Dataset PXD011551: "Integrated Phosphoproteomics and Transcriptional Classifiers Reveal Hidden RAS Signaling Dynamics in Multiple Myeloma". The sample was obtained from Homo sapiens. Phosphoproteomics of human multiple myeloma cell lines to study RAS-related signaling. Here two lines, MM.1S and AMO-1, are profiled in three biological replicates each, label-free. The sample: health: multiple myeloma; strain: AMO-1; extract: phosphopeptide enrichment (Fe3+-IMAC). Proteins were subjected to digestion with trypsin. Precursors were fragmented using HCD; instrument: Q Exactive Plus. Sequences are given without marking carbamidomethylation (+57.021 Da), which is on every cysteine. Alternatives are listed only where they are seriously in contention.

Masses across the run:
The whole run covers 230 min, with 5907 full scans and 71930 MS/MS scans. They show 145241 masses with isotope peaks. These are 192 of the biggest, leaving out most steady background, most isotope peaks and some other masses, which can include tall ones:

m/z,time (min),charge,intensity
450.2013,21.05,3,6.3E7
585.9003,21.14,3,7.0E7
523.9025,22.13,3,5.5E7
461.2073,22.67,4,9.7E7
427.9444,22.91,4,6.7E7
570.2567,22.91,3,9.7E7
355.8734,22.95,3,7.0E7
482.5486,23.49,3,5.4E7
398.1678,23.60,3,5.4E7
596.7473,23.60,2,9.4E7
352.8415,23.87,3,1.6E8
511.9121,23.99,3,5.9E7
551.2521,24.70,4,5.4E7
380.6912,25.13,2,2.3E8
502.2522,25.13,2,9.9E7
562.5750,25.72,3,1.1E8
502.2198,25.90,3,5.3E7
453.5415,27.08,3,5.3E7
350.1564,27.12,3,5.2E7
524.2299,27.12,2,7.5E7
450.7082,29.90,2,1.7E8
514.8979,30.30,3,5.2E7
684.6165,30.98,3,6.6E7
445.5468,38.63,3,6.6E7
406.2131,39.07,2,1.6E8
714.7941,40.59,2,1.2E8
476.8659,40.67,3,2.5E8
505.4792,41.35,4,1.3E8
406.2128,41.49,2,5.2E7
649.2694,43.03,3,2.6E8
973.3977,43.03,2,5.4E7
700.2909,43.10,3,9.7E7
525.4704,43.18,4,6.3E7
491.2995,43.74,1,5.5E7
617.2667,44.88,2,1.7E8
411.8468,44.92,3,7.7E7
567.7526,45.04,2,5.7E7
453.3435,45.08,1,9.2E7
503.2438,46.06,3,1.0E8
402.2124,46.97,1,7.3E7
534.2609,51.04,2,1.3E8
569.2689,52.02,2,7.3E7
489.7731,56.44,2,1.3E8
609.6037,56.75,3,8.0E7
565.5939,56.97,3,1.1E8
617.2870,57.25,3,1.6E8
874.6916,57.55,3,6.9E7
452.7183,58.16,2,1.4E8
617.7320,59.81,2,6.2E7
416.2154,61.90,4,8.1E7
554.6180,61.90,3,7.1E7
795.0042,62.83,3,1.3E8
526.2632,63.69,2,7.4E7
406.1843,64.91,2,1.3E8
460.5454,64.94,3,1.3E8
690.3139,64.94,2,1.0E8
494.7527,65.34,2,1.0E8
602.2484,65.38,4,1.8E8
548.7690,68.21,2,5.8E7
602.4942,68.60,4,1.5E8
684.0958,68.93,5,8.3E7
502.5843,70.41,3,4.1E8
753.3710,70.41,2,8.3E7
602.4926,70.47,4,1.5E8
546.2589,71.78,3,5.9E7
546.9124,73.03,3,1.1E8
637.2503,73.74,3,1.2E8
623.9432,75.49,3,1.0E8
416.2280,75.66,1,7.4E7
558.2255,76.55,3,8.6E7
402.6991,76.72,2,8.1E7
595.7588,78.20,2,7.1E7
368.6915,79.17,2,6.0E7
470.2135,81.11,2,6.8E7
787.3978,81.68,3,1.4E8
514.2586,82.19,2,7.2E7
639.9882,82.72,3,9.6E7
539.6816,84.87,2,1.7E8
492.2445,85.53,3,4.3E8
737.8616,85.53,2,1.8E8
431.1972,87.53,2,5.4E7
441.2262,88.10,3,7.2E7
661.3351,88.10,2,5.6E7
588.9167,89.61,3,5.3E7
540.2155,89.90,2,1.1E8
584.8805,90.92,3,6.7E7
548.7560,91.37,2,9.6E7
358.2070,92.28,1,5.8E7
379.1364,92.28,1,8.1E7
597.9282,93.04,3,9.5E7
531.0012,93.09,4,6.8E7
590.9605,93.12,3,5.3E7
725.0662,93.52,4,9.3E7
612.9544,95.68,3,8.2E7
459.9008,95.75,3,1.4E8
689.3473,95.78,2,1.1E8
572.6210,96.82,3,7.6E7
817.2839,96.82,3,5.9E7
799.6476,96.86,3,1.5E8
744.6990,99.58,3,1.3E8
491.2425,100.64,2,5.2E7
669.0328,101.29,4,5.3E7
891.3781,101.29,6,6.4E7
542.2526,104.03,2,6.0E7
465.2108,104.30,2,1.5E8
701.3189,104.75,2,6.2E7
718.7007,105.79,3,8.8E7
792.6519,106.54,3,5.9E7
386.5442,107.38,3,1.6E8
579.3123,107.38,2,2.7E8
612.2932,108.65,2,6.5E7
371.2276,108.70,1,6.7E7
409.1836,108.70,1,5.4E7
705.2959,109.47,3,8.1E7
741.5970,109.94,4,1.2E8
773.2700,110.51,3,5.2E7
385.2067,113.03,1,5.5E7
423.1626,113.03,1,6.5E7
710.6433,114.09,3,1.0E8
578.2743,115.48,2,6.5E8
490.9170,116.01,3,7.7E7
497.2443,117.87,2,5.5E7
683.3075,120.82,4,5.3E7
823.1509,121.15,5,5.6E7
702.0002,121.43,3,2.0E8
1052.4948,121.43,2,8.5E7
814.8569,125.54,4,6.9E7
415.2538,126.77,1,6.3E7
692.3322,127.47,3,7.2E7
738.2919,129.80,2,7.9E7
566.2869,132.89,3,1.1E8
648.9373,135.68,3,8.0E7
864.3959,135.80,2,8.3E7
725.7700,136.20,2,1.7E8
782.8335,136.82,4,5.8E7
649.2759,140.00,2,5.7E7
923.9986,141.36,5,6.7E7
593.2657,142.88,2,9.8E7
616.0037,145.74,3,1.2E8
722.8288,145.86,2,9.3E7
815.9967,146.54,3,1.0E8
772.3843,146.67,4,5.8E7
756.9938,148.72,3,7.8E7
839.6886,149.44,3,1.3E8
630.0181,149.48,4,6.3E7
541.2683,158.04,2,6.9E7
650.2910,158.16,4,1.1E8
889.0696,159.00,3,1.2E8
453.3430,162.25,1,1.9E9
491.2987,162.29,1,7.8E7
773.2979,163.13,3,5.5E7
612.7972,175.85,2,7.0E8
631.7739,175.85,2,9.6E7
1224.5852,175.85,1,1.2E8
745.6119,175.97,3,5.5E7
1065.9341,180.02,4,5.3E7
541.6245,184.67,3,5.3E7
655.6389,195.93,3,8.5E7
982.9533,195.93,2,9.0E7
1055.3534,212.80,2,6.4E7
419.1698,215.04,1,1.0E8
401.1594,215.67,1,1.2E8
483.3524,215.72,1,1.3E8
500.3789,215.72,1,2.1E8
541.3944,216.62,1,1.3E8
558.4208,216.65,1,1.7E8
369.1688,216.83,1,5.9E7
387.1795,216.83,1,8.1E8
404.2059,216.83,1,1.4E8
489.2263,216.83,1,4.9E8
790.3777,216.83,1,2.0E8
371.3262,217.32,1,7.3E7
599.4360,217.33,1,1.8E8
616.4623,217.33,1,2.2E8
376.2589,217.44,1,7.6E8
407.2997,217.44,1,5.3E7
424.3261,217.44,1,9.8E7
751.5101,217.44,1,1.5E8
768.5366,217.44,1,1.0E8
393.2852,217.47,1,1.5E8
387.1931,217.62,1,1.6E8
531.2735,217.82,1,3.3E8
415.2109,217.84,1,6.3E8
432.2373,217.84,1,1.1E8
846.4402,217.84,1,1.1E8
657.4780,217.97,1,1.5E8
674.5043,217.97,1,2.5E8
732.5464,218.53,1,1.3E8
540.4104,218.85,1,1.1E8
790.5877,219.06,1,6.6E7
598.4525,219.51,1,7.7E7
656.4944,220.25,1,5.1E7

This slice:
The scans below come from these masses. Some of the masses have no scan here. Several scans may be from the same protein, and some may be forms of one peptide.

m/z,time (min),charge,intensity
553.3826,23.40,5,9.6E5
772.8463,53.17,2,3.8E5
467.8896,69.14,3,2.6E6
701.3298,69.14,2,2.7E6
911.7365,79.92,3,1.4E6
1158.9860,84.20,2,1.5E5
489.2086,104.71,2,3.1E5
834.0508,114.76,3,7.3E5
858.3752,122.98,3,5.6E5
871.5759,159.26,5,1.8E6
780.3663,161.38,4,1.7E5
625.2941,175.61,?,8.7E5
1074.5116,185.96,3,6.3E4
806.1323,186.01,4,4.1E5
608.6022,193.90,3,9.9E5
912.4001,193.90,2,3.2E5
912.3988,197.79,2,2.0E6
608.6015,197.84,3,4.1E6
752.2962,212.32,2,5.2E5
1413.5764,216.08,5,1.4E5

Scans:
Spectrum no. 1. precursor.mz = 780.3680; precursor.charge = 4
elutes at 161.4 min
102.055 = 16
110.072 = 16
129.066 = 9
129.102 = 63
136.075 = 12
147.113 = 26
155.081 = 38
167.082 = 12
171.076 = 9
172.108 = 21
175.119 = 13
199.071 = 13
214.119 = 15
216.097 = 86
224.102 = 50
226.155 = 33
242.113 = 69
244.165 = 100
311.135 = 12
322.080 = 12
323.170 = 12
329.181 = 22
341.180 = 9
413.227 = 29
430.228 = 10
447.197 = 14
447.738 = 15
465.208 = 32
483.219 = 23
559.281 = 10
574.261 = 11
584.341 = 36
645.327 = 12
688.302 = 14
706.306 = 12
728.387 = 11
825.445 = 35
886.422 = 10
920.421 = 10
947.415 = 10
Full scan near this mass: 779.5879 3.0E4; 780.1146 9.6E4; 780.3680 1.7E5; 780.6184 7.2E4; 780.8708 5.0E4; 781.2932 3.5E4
Assigned peaks: 129.102 (y1-H2O) | 147.113 (y1) | 155.081 (PG internal) | 199.071 (b2-NH3) | 216.097 (b2) | 224.102 (PGS-H2O internal) | 226.155 (y2-H2O) | 242.113 (PGS internal) | 244.165 (y2) | 322.080 (PGS[Phospho] internal) | 329.181 (b3) | 341.180 (PGSV internal) | 413.227 (y9^2+) | 430.228 (b4) | 447.738 (y10-H3PO4^2+) | 483.219 (PGSPGS internal) | 584.341 (y6) | 728.387 (y8) | 825.445 (y9) | 920.421 (b9)
Likeliest peptide: TNLTSQSSTTNLPGSPGSPGSPGS[Phospho]PGSPGSVPK at M+1
Confidence: 0.40
Other contenders: TNLTSQSSTTNLPGS[Phospho]PGSPGSPGSPGSPGSVPK at M+1 (0.15); TNLTSQSSTTNLPGSPGS[Phospho]PGSPGSPGSPGSVPK at M+1 (0.10); TNLTSQSSTTNLPGSPGSPGS[Phospho]PGSPGSPGSVPK at M+1 (0.10)
Localization is not certain.

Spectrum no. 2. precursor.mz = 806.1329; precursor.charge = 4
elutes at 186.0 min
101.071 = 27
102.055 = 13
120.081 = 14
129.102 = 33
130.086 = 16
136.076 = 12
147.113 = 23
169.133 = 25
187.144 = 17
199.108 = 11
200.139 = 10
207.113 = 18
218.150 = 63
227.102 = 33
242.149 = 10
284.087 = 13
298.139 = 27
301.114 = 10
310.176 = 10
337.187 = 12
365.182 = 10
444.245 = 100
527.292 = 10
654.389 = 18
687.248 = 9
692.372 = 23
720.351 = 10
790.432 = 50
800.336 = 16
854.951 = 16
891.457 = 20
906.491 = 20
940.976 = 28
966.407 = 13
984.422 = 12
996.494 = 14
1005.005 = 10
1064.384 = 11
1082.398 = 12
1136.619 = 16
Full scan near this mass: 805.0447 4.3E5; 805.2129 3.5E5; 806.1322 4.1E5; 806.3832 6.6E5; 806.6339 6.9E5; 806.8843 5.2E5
Assigned peaks: 101.071 (imm Q) | 102.055 (imm E) | 120.081 (imm F) | 129.102 (y1-H2O) | 130.086 (y1-NH3) | 136.076 (imm Y) | 147.113 (y1) | 199.108 (EP-CO internal) | 200.139 (y2-H2O) | 207.113 (a2) | 218.150 (y2) | 227.102 (EP internal) | 242.149 (IQ internal) | 298.139 (PEA internal) | 301.114 (QGD internal) | 444.245 (y4) | 527.292 (y14^3+) | 687.248 (b6-H3PO4) | 692.372 (y12^2+) | 790.432 (y14^2+) | 800.336 (b7-H3PO4) | 854.951 (y15^2+) | 940.976 (y17^2+) | 996.494 (y18-NH3^2+) | 1005.005 (y18^2+) | 1082.398 (b9-H2O)
Likeliest peptide: SFS[Phospho]MHDLTTIQGDEPVGQRPYQPLPEAK
Confidence: 0.45
Other contenders: S[Phospho]FSMHDLTTIQGDEPVGQRPYQPLPEAK (0.45)
Localization is not certain.

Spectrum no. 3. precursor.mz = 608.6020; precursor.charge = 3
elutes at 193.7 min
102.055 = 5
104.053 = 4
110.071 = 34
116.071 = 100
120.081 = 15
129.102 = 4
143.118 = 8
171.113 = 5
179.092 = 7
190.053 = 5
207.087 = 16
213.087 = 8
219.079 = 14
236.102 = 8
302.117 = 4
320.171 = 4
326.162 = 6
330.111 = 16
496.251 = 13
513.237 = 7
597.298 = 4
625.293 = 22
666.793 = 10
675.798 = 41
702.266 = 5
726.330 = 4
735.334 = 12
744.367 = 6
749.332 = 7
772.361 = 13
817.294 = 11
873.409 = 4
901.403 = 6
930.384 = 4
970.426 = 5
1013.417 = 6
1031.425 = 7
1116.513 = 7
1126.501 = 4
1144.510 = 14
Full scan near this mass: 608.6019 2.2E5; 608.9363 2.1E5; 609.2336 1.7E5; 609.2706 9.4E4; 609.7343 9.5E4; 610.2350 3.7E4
Assigned peaks: 102.055 (a1) | 110.071 (imm H) | 116.071 (y1) | 120.081 (imm F) | 675.798 (b12-H3PO4^2+) | 702.266 (b6) | 749.332 (b13-H3PO4^2+) | 817.294 (b7) | 930.384 (b8) | 1013.417 (b9-H2O) | 1031.425 (b9) | 1116.513 (a10) | 1126.501 (b10-H2O) | 1144.510 (b10)
Likeliest peptide: EDREGDDLTLHS[Phospho]FLP
Confidence: 0.98
Other contenders: n/a

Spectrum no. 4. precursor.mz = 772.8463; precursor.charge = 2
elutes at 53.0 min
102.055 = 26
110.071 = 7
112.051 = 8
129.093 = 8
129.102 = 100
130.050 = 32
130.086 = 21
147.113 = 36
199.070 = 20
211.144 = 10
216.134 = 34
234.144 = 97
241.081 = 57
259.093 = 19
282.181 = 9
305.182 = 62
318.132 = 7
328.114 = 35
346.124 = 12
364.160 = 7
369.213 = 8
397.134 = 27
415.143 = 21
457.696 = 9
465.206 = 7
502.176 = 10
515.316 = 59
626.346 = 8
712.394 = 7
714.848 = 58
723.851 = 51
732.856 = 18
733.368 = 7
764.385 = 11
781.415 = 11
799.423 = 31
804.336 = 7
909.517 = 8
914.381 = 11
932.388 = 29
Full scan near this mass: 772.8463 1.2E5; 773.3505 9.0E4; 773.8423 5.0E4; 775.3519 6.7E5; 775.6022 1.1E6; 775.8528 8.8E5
Assigned peaks: 102.055 (a1) | 129.102 (y1-H2O) | 130.050 (b1) | 130.086 (y1-NH3) | 147.113 (y1) | 211.144 (PL internal) | 216.134 (y2-H2O) | 234.144 (y2) | 241.081 (b2-H2O) | 259.093 (b2) | 282.181 (PLA internal) | 305.182 (y3) | 318.132 (a3) | 328.114 (b3-H2O) | 346.124 (b3) | 369.213 (PLAS internal) | 415.143 (b4-H2O) | 502.176 (b5-H2O) | 515.316 (y5) | 626.346 (y6-NH3) | 712.394 (y7-H3PO4) | 723.851 (p-H3PO4^2+) | 799.423 (y8-H3PO4) | 804.336 (b8-H3PO4) | 932.388 (b9-H3PO4)
Likeliest peptide: [Acetyl]-SESSSKSS[Phospho]QPLASK
Confidence: 0.65
Other contenders: [Acetyl]-SESSSKS[Phospho]SQPLASK (0.25)
Localization is not certain.

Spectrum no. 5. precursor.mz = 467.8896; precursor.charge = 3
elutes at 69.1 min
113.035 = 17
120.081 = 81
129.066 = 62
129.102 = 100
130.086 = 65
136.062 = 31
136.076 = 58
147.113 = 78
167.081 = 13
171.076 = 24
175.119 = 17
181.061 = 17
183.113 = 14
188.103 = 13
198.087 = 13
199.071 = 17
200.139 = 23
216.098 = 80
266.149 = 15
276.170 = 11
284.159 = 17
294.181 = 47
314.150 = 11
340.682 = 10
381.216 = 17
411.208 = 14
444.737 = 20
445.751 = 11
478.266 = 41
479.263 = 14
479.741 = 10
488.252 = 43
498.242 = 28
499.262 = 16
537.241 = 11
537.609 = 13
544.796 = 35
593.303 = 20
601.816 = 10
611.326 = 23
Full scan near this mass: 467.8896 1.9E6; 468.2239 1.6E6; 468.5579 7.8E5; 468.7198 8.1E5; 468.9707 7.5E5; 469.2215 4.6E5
Assigned peaks: 120.081 (imm F) | 129.102 (y1-H2O) | 130.086 (y1-NH3) | 147.113 (y1) | 188.103 (a2) | 198.087 (b2-H2O) | 199.071 (b2-NH3) | 216.098 (b2) | 276.170 (y2-H2O) | 294.181 (y2) | 381.216 (y3) | 444.737 (y8-H3PO4^2+) | 478.266 (y4) | 488.252 (y9-H3PO4^2+) | 537.241 (y9^2+) | 544.796 (y10-H3PO4^2+) | 601.816 (y11-H3PO4^2+) | 611.326 (b6-H2O)
Likeliest peptide: TNLSGRQS[Phospho]PSFK
Confidence: 0.95
Other contenders: TNLS[Phospho]GRQSPSFK (0.05)
Localization is not certain.

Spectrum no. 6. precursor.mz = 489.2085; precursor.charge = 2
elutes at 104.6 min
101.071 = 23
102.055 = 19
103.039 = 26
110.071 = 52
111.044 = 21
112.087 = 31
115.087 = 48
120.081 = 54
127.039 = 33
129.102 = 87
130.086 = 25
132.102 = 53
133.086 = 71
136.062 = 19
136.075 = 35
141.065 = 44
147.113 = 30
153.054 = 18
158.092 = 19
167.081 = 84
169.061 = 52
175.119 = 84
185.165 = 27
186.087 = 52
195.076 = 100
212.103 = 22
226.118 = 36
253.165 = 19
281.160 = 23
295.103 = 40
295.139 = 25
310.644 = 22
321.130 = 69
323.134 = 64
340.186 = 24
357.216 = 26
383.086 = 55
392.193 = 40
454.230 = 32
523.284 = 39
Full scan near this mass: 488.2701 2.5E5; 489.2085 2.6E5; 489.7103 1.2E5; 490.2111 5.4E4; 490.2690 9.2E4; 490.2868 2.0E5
Assigned peaks: 101.071 (imm Q) | 132.102 (y1) | 158.092 (a2) | 169.061 (b2-NH3) | 186.087 (b2) | 340.186 (y3-NH3) | 357.216 (y3) | 523.284 (y5-H3PO4)
Likeliest peptide: ANGNPS[Phospho]PQL
Confidence: 0.98
Other contenders: n/a

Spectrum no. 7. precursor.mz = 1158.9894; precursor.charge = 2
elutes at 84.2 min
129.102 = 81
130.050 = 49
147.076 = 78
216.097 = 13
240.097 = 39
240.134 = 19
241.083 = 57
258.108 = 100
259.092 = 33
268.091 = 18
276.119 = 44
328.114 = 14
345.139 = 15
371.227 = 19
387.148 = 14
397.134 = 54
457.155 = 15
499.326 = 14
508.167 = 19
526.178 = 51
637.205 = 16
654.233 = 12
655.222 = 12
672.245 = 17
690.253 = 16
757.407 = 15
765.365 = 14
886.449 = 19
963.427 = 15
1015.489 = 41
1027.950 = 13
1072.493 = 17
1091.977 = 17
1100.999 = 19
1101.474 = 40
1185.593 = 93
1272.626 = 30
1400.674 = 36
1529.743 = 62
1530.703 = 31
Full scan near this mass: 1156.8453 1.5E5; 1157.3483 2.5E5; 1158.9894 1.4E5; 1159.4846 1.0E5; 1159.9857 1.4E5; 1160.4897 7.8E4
Assigned peaks: 130.050 (y1-NH3) | 147.076 (y1) | 216.097 (SQ internal) | 258.108 (y2-H2O) | 259.092 (y2-NH3) | 276.119 (y2) | 345.139 (SQE internal) | 371.227 (b3) | 387.148 (y3-H2O) | 499.326 (b4) | 690.253 (y6-H3PO4) | 757.407 (b6) | 765.365 (b13^2+) | 886.449 (b7) | 1015.489 (b8) | 1185.593 (b10) | 1272.626 (b11) | 1400.674 (b12) | 1529.743 (b13)
Likeliest peptide: KLEKEEEEGISQESS[Phospho]EEEQ
Confidence: 0.65
Other contenders: KLEKEEEEGISQES[Phospho]SEEEQ (0.30)
Localization is not certain.

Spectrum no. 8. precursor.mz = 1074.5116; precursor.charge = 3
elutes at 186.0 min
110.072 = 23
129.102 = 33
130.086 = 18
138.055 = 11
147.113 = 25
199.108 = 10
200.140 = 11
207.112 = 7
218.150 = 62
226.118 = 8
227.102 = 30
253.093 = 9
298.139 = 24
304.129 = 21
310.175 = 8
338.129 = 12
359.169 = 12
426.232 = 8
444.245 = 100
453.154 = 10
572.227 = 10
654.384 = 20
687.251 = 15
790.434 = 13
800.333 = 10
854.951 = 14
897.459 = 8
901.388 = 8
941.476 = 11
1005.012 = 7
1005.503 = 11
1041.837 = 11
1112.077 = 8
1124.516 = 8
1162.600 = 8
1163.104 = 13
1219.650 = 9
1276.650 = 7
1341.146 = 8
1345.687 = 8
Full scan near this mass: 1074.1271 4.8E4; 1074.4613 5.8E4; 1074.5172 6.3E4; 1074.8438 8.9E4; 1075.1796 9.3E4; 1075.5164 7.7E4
Assigned peaks: 110.072 (imm H) | 129.102 (y1-H2O) | 130.086 (y1-NH3) | 147.113 (y1) | 199.108 (EP-CO internal) | 200.140 (y2-H2O) | 207.112 (a2) | 218.150 (y2) | 226.118 (QP internal) | 227.102 (EP internal) | 253.093 (HD internal) | 298.139 (PEA internal) | 304.129 (b3-H3PO4) | 426.232 (y4-H2O) | 444.245 (y4) | 572.227 (b5-H3PO4) | 654.384 (y6) | 687.251 (b6-H3PO4) | 790.434 (y14^2+) | 800.333 (b7-H3PO4) | 854.951 (y15^2+) | 901.388 (b8-H3PO4) | 1005.012 (y18^2+) | 1041.837 (p-H3PO4^3+) | 1112.077 (y20^2+) | 1162.600 (y21^2+) | 1163.104 (y21^2+ 13C) | 1276.650 (y23^2+)
Likeliest peptide: SFS[Phospho]MHDLTTIQGDEPVGQRPYQPLPEAK
Confidence: 0.45
Other contenders: S[Phospho]FSMHDLTTIQGDEPVGQRPYQPLPEAK (0.45)
Localization is not certain.

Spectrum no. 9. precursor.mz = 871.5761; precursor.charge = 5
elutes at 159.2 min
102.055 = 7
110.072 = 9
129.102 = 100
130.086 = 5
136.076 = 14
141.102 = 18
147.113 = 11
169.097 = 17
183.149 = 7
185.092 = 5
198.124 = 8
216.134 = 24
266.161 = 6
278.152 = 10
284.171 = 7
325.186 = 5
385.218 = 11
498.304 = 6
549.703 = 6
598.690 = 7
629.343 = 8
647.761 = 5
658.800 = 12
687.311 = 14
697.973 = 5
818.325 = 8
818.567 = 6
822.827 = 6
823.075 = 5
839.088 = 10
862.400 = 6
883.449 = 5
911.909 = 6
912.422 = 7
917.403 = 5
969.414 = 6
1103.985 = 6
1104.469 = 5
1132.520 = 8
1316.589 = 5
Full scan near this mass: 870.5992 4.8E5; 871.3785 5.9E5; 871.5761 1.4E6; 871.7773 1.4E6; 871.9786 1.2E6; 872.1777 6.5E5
Assigned peaks: 102.055 (imm E) | 110.072 (imm H) | 129.102 (y1-H2O) | 130.086 (y1-NH3) | 136.076 (imm Y) | 147.113 (y1) | 198.124 (b2-H2O) | 216.134 (b2) | 266.161 (y2-H2O) | 284.171 (y2) | 385.218 (y3) | 498.304 (y4) | 629.343 (y5) | 658.800 (y11-H3PO4^2+) | 687.311 (y12-H3PO4^2+) | 1132.520 (b12) | 1316.589 (y11-H3PO4)
Likeliest peptide: SKPAPSESAGYGIPLKDGDEKT[Phospho]DEEAEGPYS[Phospho]DNEMLTHK at M+1
Confidence: 0.25
Other contenders: SKPAPS[Phospho]ESAGYGIPLKDGDEKTDEEAEGPYS[Phospho]DNEMLTHK at M+1 (0.15); SKPAPSES[Phospho]AGYGIPLKDGDEKTDEEAEGPYS[Phospho]DNEMLTHK at M+1 (0.10); SKPAPSESAGY[Phospho]GIPLKDGDEKTDEEAEGPYS[Phospho]DNEMLTHK at M+1 (0.10)
Localization is not certain.

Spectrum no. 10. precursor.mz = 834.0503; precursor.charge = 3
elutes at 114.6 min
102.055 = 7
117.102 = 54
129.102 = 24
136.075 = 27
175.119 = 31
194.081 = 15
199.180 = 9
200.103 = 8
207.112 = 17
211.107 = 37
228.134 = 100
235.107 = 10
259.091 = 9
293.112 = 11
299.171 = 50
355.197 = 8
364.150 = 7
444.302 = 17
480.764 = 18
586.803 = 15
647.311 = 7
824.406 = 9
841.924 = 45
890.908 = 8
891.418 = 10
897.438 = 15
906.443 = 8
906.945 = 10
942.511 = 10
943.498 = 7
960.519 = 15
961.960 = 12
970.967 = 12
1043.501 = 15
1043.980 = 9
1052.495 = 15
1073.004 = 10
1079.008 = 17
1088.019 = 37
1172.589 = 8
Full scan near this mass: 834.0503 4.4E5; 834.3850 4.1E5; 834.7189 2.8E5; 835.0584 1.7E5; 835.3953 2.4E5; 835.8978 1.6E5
Assigned peaks: none made
Likeliest peptide: no reliable match

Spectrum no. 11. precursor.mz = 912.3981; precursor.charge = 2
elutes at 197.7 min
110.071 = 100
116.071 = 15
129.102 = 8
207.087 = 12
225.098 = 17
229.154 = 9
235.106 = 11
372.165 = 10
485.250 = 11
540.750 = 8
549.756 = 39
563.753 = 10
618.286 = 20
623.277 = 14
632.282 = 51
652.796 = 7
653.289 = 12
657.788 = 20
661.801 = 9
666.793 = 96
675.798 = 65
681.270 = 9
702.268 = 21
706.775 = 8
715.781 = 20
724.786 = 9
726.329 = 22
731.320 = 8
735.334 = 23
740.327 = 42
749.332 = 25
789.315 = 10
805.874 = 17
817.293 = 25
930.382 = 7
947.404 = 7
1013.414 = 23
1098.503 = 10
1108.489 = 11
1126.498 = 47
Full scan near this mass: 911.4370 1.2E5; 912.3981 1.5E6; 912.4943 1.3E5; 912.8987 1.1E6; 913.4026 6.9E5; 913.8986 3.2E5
The same neutral mass as scan 3, at another charge, but 4 min later. A modification may sit on another residue here, which would move the fragments between the two sites. Shared peaks include scan 3's b6, b7, b8 and y1.
Assigned peaks: 110.071 (imm H) | 116.071 (y1) | 207.087 (HS-H2O internal) | 225.098 (HS internal) | 229.154 (y2) | 235.106 (SF internal) | 372.165 (HSF internal) | 485.250 (LHSF internal) | 563.753 (b10-H3PO4^2+) | 632.282 (b11-H3PO4^2+) | 675.798 (b12-H3PO4^2+) | 681.270 (b11^2+) | 702.268 (b6) | 715.781 (b12-H2O^2+) | 724.786 (b12^2+) | 749.332 (b13-H3PO4^2+) | 789.315 (b13-H2O^2+) | 805.874 (b14-H3PO4^2+) | 817.293 (b7) | 930.382 (b8) | 1013.414 (b9-H3PO4) | 1126.498 (b10-H3PO4)
Likeliest peptide: EDREGDDLT[Phospho]LHSFLP
Confidence: 0.99
Other contenders: n/a

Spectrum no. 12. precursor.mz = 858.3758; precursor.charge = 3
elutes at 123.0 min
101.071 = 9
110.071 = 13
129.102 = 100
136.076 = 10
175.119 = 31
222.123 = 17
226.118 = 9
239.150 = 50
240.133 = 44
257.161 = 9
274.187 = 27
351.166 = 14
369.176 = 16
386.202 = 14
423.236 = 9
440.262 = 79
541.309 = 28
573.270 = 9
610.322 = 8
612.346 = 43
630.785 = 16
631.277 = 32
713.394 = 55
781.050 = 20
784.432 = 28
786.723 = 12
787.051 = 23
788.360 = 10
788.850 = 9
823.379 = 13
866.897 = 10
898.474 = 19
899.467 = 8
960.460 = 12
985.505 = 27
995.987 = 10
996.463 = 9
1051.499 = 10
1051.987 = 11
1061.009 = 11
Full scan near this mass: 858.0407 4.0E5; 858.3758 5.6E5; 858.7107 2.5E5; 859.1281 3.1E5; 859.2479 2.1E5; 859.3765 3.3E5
Assigned peaks: 101.071 (a1) | 110.071 (imm H) | 175.119 (y1) | 239.150 (b2-H2O) | 240.133 (b2-NH3) | 257.161 (b2) | 274.187 (y2) | 369.176 (b3-NH3) | 386.202 (b3) | 440.262 (y4-H3PO4) | 541.309 (y5-H3PO4) | 610.322 (b6-NH3) | 612.346 (y6-H3PO4) | 713.394 (y7-H3PO4) | 784.432 (y8-H3PO4) | 898.474 (y9-H3PO4) | 985.505 (y10-H3PO4) | 996.463 (y9)
Likeliest peptide: QKEAGLS[Phospho]QSHDDLSNATATPS[Phospho]VR at M+1
Confidence: 0.50
Other contenders: QKEAGLSQS[Phospho]HDDLSNATATPS[Phospho]VR at M+1 (0.45)
Localization is not certain.

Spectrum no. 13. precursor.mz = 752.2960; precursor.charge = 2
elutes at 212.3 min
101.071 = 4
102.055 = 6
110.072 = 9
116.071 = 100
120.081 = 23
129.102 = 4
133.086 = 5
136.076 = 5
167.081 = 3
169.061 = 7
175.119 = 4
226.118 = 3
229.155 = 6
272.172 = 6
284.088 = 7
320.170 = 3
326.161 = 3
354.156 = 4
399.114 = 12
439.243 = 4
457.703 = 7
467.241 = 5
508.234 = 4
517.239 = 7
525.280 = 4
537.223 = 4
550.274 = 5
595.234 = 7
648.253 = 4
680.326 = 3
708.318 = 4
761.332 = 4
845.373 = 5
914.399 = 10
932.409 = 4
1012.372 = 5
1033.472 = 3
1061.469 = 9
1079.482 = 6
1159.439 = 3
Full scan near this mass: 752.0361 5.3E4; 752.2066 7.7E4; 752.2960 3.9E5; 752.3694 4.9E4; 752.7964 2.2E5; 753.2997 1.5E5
Assigned peaks: 102.055 (a1) | 110.072 (imm H) | 116.071 (y1) | 120.081 (imm F) | 169.061 (b2-H2O) | 229.155 (y2) | 284.088 (b3-H2O) | 399.114 (b4-H2O)
Likeliest peptide: EGDDLT[Phospho]LHS[Phospho]FLP
Confidence: 0.60
Other contenders: n/a

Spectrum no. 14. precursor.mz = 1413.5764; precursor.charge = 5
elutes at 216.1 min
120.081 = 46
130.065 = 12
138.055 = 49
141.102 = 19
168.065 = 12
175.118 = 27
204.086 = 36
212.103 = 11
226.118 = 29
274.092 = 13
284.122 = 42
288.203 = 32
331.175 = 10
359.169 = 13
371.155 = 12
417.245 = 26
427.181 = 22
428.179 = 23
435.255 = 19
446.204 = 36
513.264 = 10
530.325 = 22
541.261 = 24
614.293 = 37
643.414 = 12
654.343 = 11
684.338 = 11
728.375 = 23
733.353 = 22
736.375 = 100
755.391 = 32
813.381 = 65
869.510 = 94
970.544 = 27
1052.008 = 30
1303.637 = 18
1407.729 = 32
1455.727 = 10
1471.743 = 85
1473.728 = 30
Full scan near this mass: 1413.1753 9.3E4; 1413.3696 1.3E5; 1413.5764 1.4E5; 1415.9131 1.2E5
Assigned peaks: none made
Likeliest peptide: no reliable match

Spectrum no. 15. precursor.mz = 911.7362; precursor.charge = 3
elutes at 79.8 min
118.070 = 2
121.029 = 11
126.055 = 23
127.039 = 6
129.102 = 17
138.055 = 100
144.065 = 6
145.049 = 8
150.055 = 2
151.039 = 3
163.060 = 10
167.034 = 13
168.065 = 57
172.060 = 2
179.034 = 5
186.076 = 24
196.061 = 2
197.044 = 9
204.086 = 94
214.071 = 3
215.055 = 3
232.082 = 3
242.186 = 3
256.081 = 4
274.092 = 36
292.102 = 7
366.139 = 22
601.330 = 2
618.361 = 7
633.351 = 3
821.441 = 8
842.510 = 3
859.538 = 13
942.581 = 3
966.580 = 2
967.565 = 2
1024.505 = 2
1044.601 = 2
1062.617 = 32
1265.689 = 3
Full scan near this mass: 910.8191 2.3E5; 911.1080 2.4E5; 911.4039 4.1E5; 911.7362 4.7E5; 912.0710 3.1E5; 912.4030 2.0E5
Assigned peaks: none made
Likeliest peptide: unidentified

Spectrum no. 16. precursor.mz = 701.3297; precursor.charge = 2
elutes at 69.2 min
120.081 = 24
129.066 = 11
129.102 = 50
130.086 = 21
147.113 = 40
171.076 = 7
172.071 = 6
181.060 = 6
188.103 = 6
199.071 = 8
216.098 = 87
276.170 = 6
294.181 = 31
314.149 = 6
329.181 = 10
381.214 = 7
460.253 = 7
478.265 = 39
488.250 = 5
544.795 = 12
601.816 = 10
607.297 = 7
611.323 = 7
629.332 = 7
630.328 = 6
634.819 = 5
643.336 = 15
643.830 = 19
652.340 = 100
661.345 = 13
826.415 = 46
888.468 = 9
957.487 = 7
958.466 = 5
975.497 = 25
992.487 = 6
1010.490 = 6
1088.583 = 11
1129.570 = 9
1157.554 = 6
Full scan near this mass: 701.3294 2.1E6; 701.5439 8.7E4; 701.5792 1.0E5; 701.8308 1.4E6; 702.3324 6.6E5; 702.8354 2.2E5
Same neutral mass as scan 5, at another charge and at about the same time. The peaks in common include scan 5's b2, y1, y2, y3 and y4.
Assigned peaks: 120.081 (imm F) | 129.102 (y1-H2O) | 130.086 (y1-NH3) | 147.113 (y1) | 188.103 (a2) | 199.071 (b2-NH3) | 216.098 (b2) | 276.170 (y2-H2O) | 294.181 (y2) | 329.181 (b3) | 381.214 (y3) | 460.253 (y4-H2O) | 478.265 (y4) | 488.250 (y9-H3PO4^2+) | 544.795 (y10-H3PO4^2+) | 601.816 (y11-H3PO4^2+) | 611.323 (b6-H2O) | 629.332 (b6) | 652.340 (p-H3PO4^2+) | 826.415 (b8-H3PO4) | 888.468 (y8-H3PO4) | 975.497 (y9-H3PO4) | 1088.583 (y10-H3PO4)
Likeliest peptide: TNLSGRQS[Phospho]PSFK
Confidence: 0.98
Other contenders: n/a

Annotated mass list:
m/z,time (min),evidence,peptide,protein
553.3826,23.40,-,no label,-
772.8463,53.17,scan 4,[Acetyl]-SESSSKSS[Phospho]QPLASK (site uncertain),HMGA1
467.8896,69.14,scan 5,TNLSGRQS[Phospho]PSFK (site uncertain),PPP4R3A
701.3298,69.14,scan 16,TNLSGRQS[Phospho]PSFK,PPP4R3A
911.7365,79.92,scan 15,no label,-
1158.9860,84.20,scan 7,KLEKEEEEGISQESS[Phospho]EEEQ (site uncertain),HMGA1
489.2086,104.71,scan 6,ANGNPS[Phospho]PQL,C2CD2L
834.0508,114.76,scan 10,no label,-
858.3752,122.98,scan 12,QKEAGLS[Phospho]QSHDDLSNATATPS[Phospho]VR at M+1 (site uncertain),C2CD2L
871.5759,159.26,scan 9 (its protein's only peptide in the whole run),SKPAPSESAGYGIPLKDGDEKT[Phospho]DEEAEGPYS[Phospho]DNEMLTHK at M+1 (only a guess),"REEP3, if the peptide is right (rests on one peptide)"
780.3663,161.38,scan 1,TNLTSQSSTTNLPGSPGSPGSPGS[Phospho]PGSPGSVPK at M+1 (only a guess),"PPP4R3A, if the peptide is right"
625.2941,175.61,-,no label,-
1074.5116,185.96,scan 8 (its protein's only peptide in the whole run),SFS[Phospho]MHDLTTIQGDEPVGQRPYQPLPEAK (site uncertain),REEP3 (rests on one peptide)
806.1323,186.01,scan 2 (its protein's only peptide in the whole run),SFS[Phospho]MHDLTTIQGDEPVGQRPYQPLPEAK (site uncertain),REEP3 (rests on one peptide)
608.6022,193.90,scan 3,EDREGDDLTLHS[Phospho]FLP,SELPLG
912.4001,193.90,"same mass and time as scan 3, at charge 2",EDREGDDLTLHS[Phospho]FLP,SELPLG
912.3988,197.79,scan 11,EDREGDDLT[Phospho]LHSFLP,SELPLG
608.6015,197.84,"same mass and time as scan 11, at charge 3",EDREGDDLT[Phospho]LHSFLP,SELPLG
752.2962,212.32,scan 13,EGDDLT[Phospho]LHS[Phospho]FLP (uncertain),"SELPLG, if the peptide is right"
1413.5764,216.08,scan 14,no label,-

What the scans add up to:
- Scans 4 and 7: 2 peptides of High mobility group protein HMG-I/HMG-Y (HMGA1, P17096). These scans cover residues 2-15 and 89-107 of its 107 residues.
- Scans 6 and 12: 2 peptides of Phospholipid transfer protein C2CD2L (C2CD2L, O14523). These scans cover residues 654-676 and 698-706 of its 706 residues.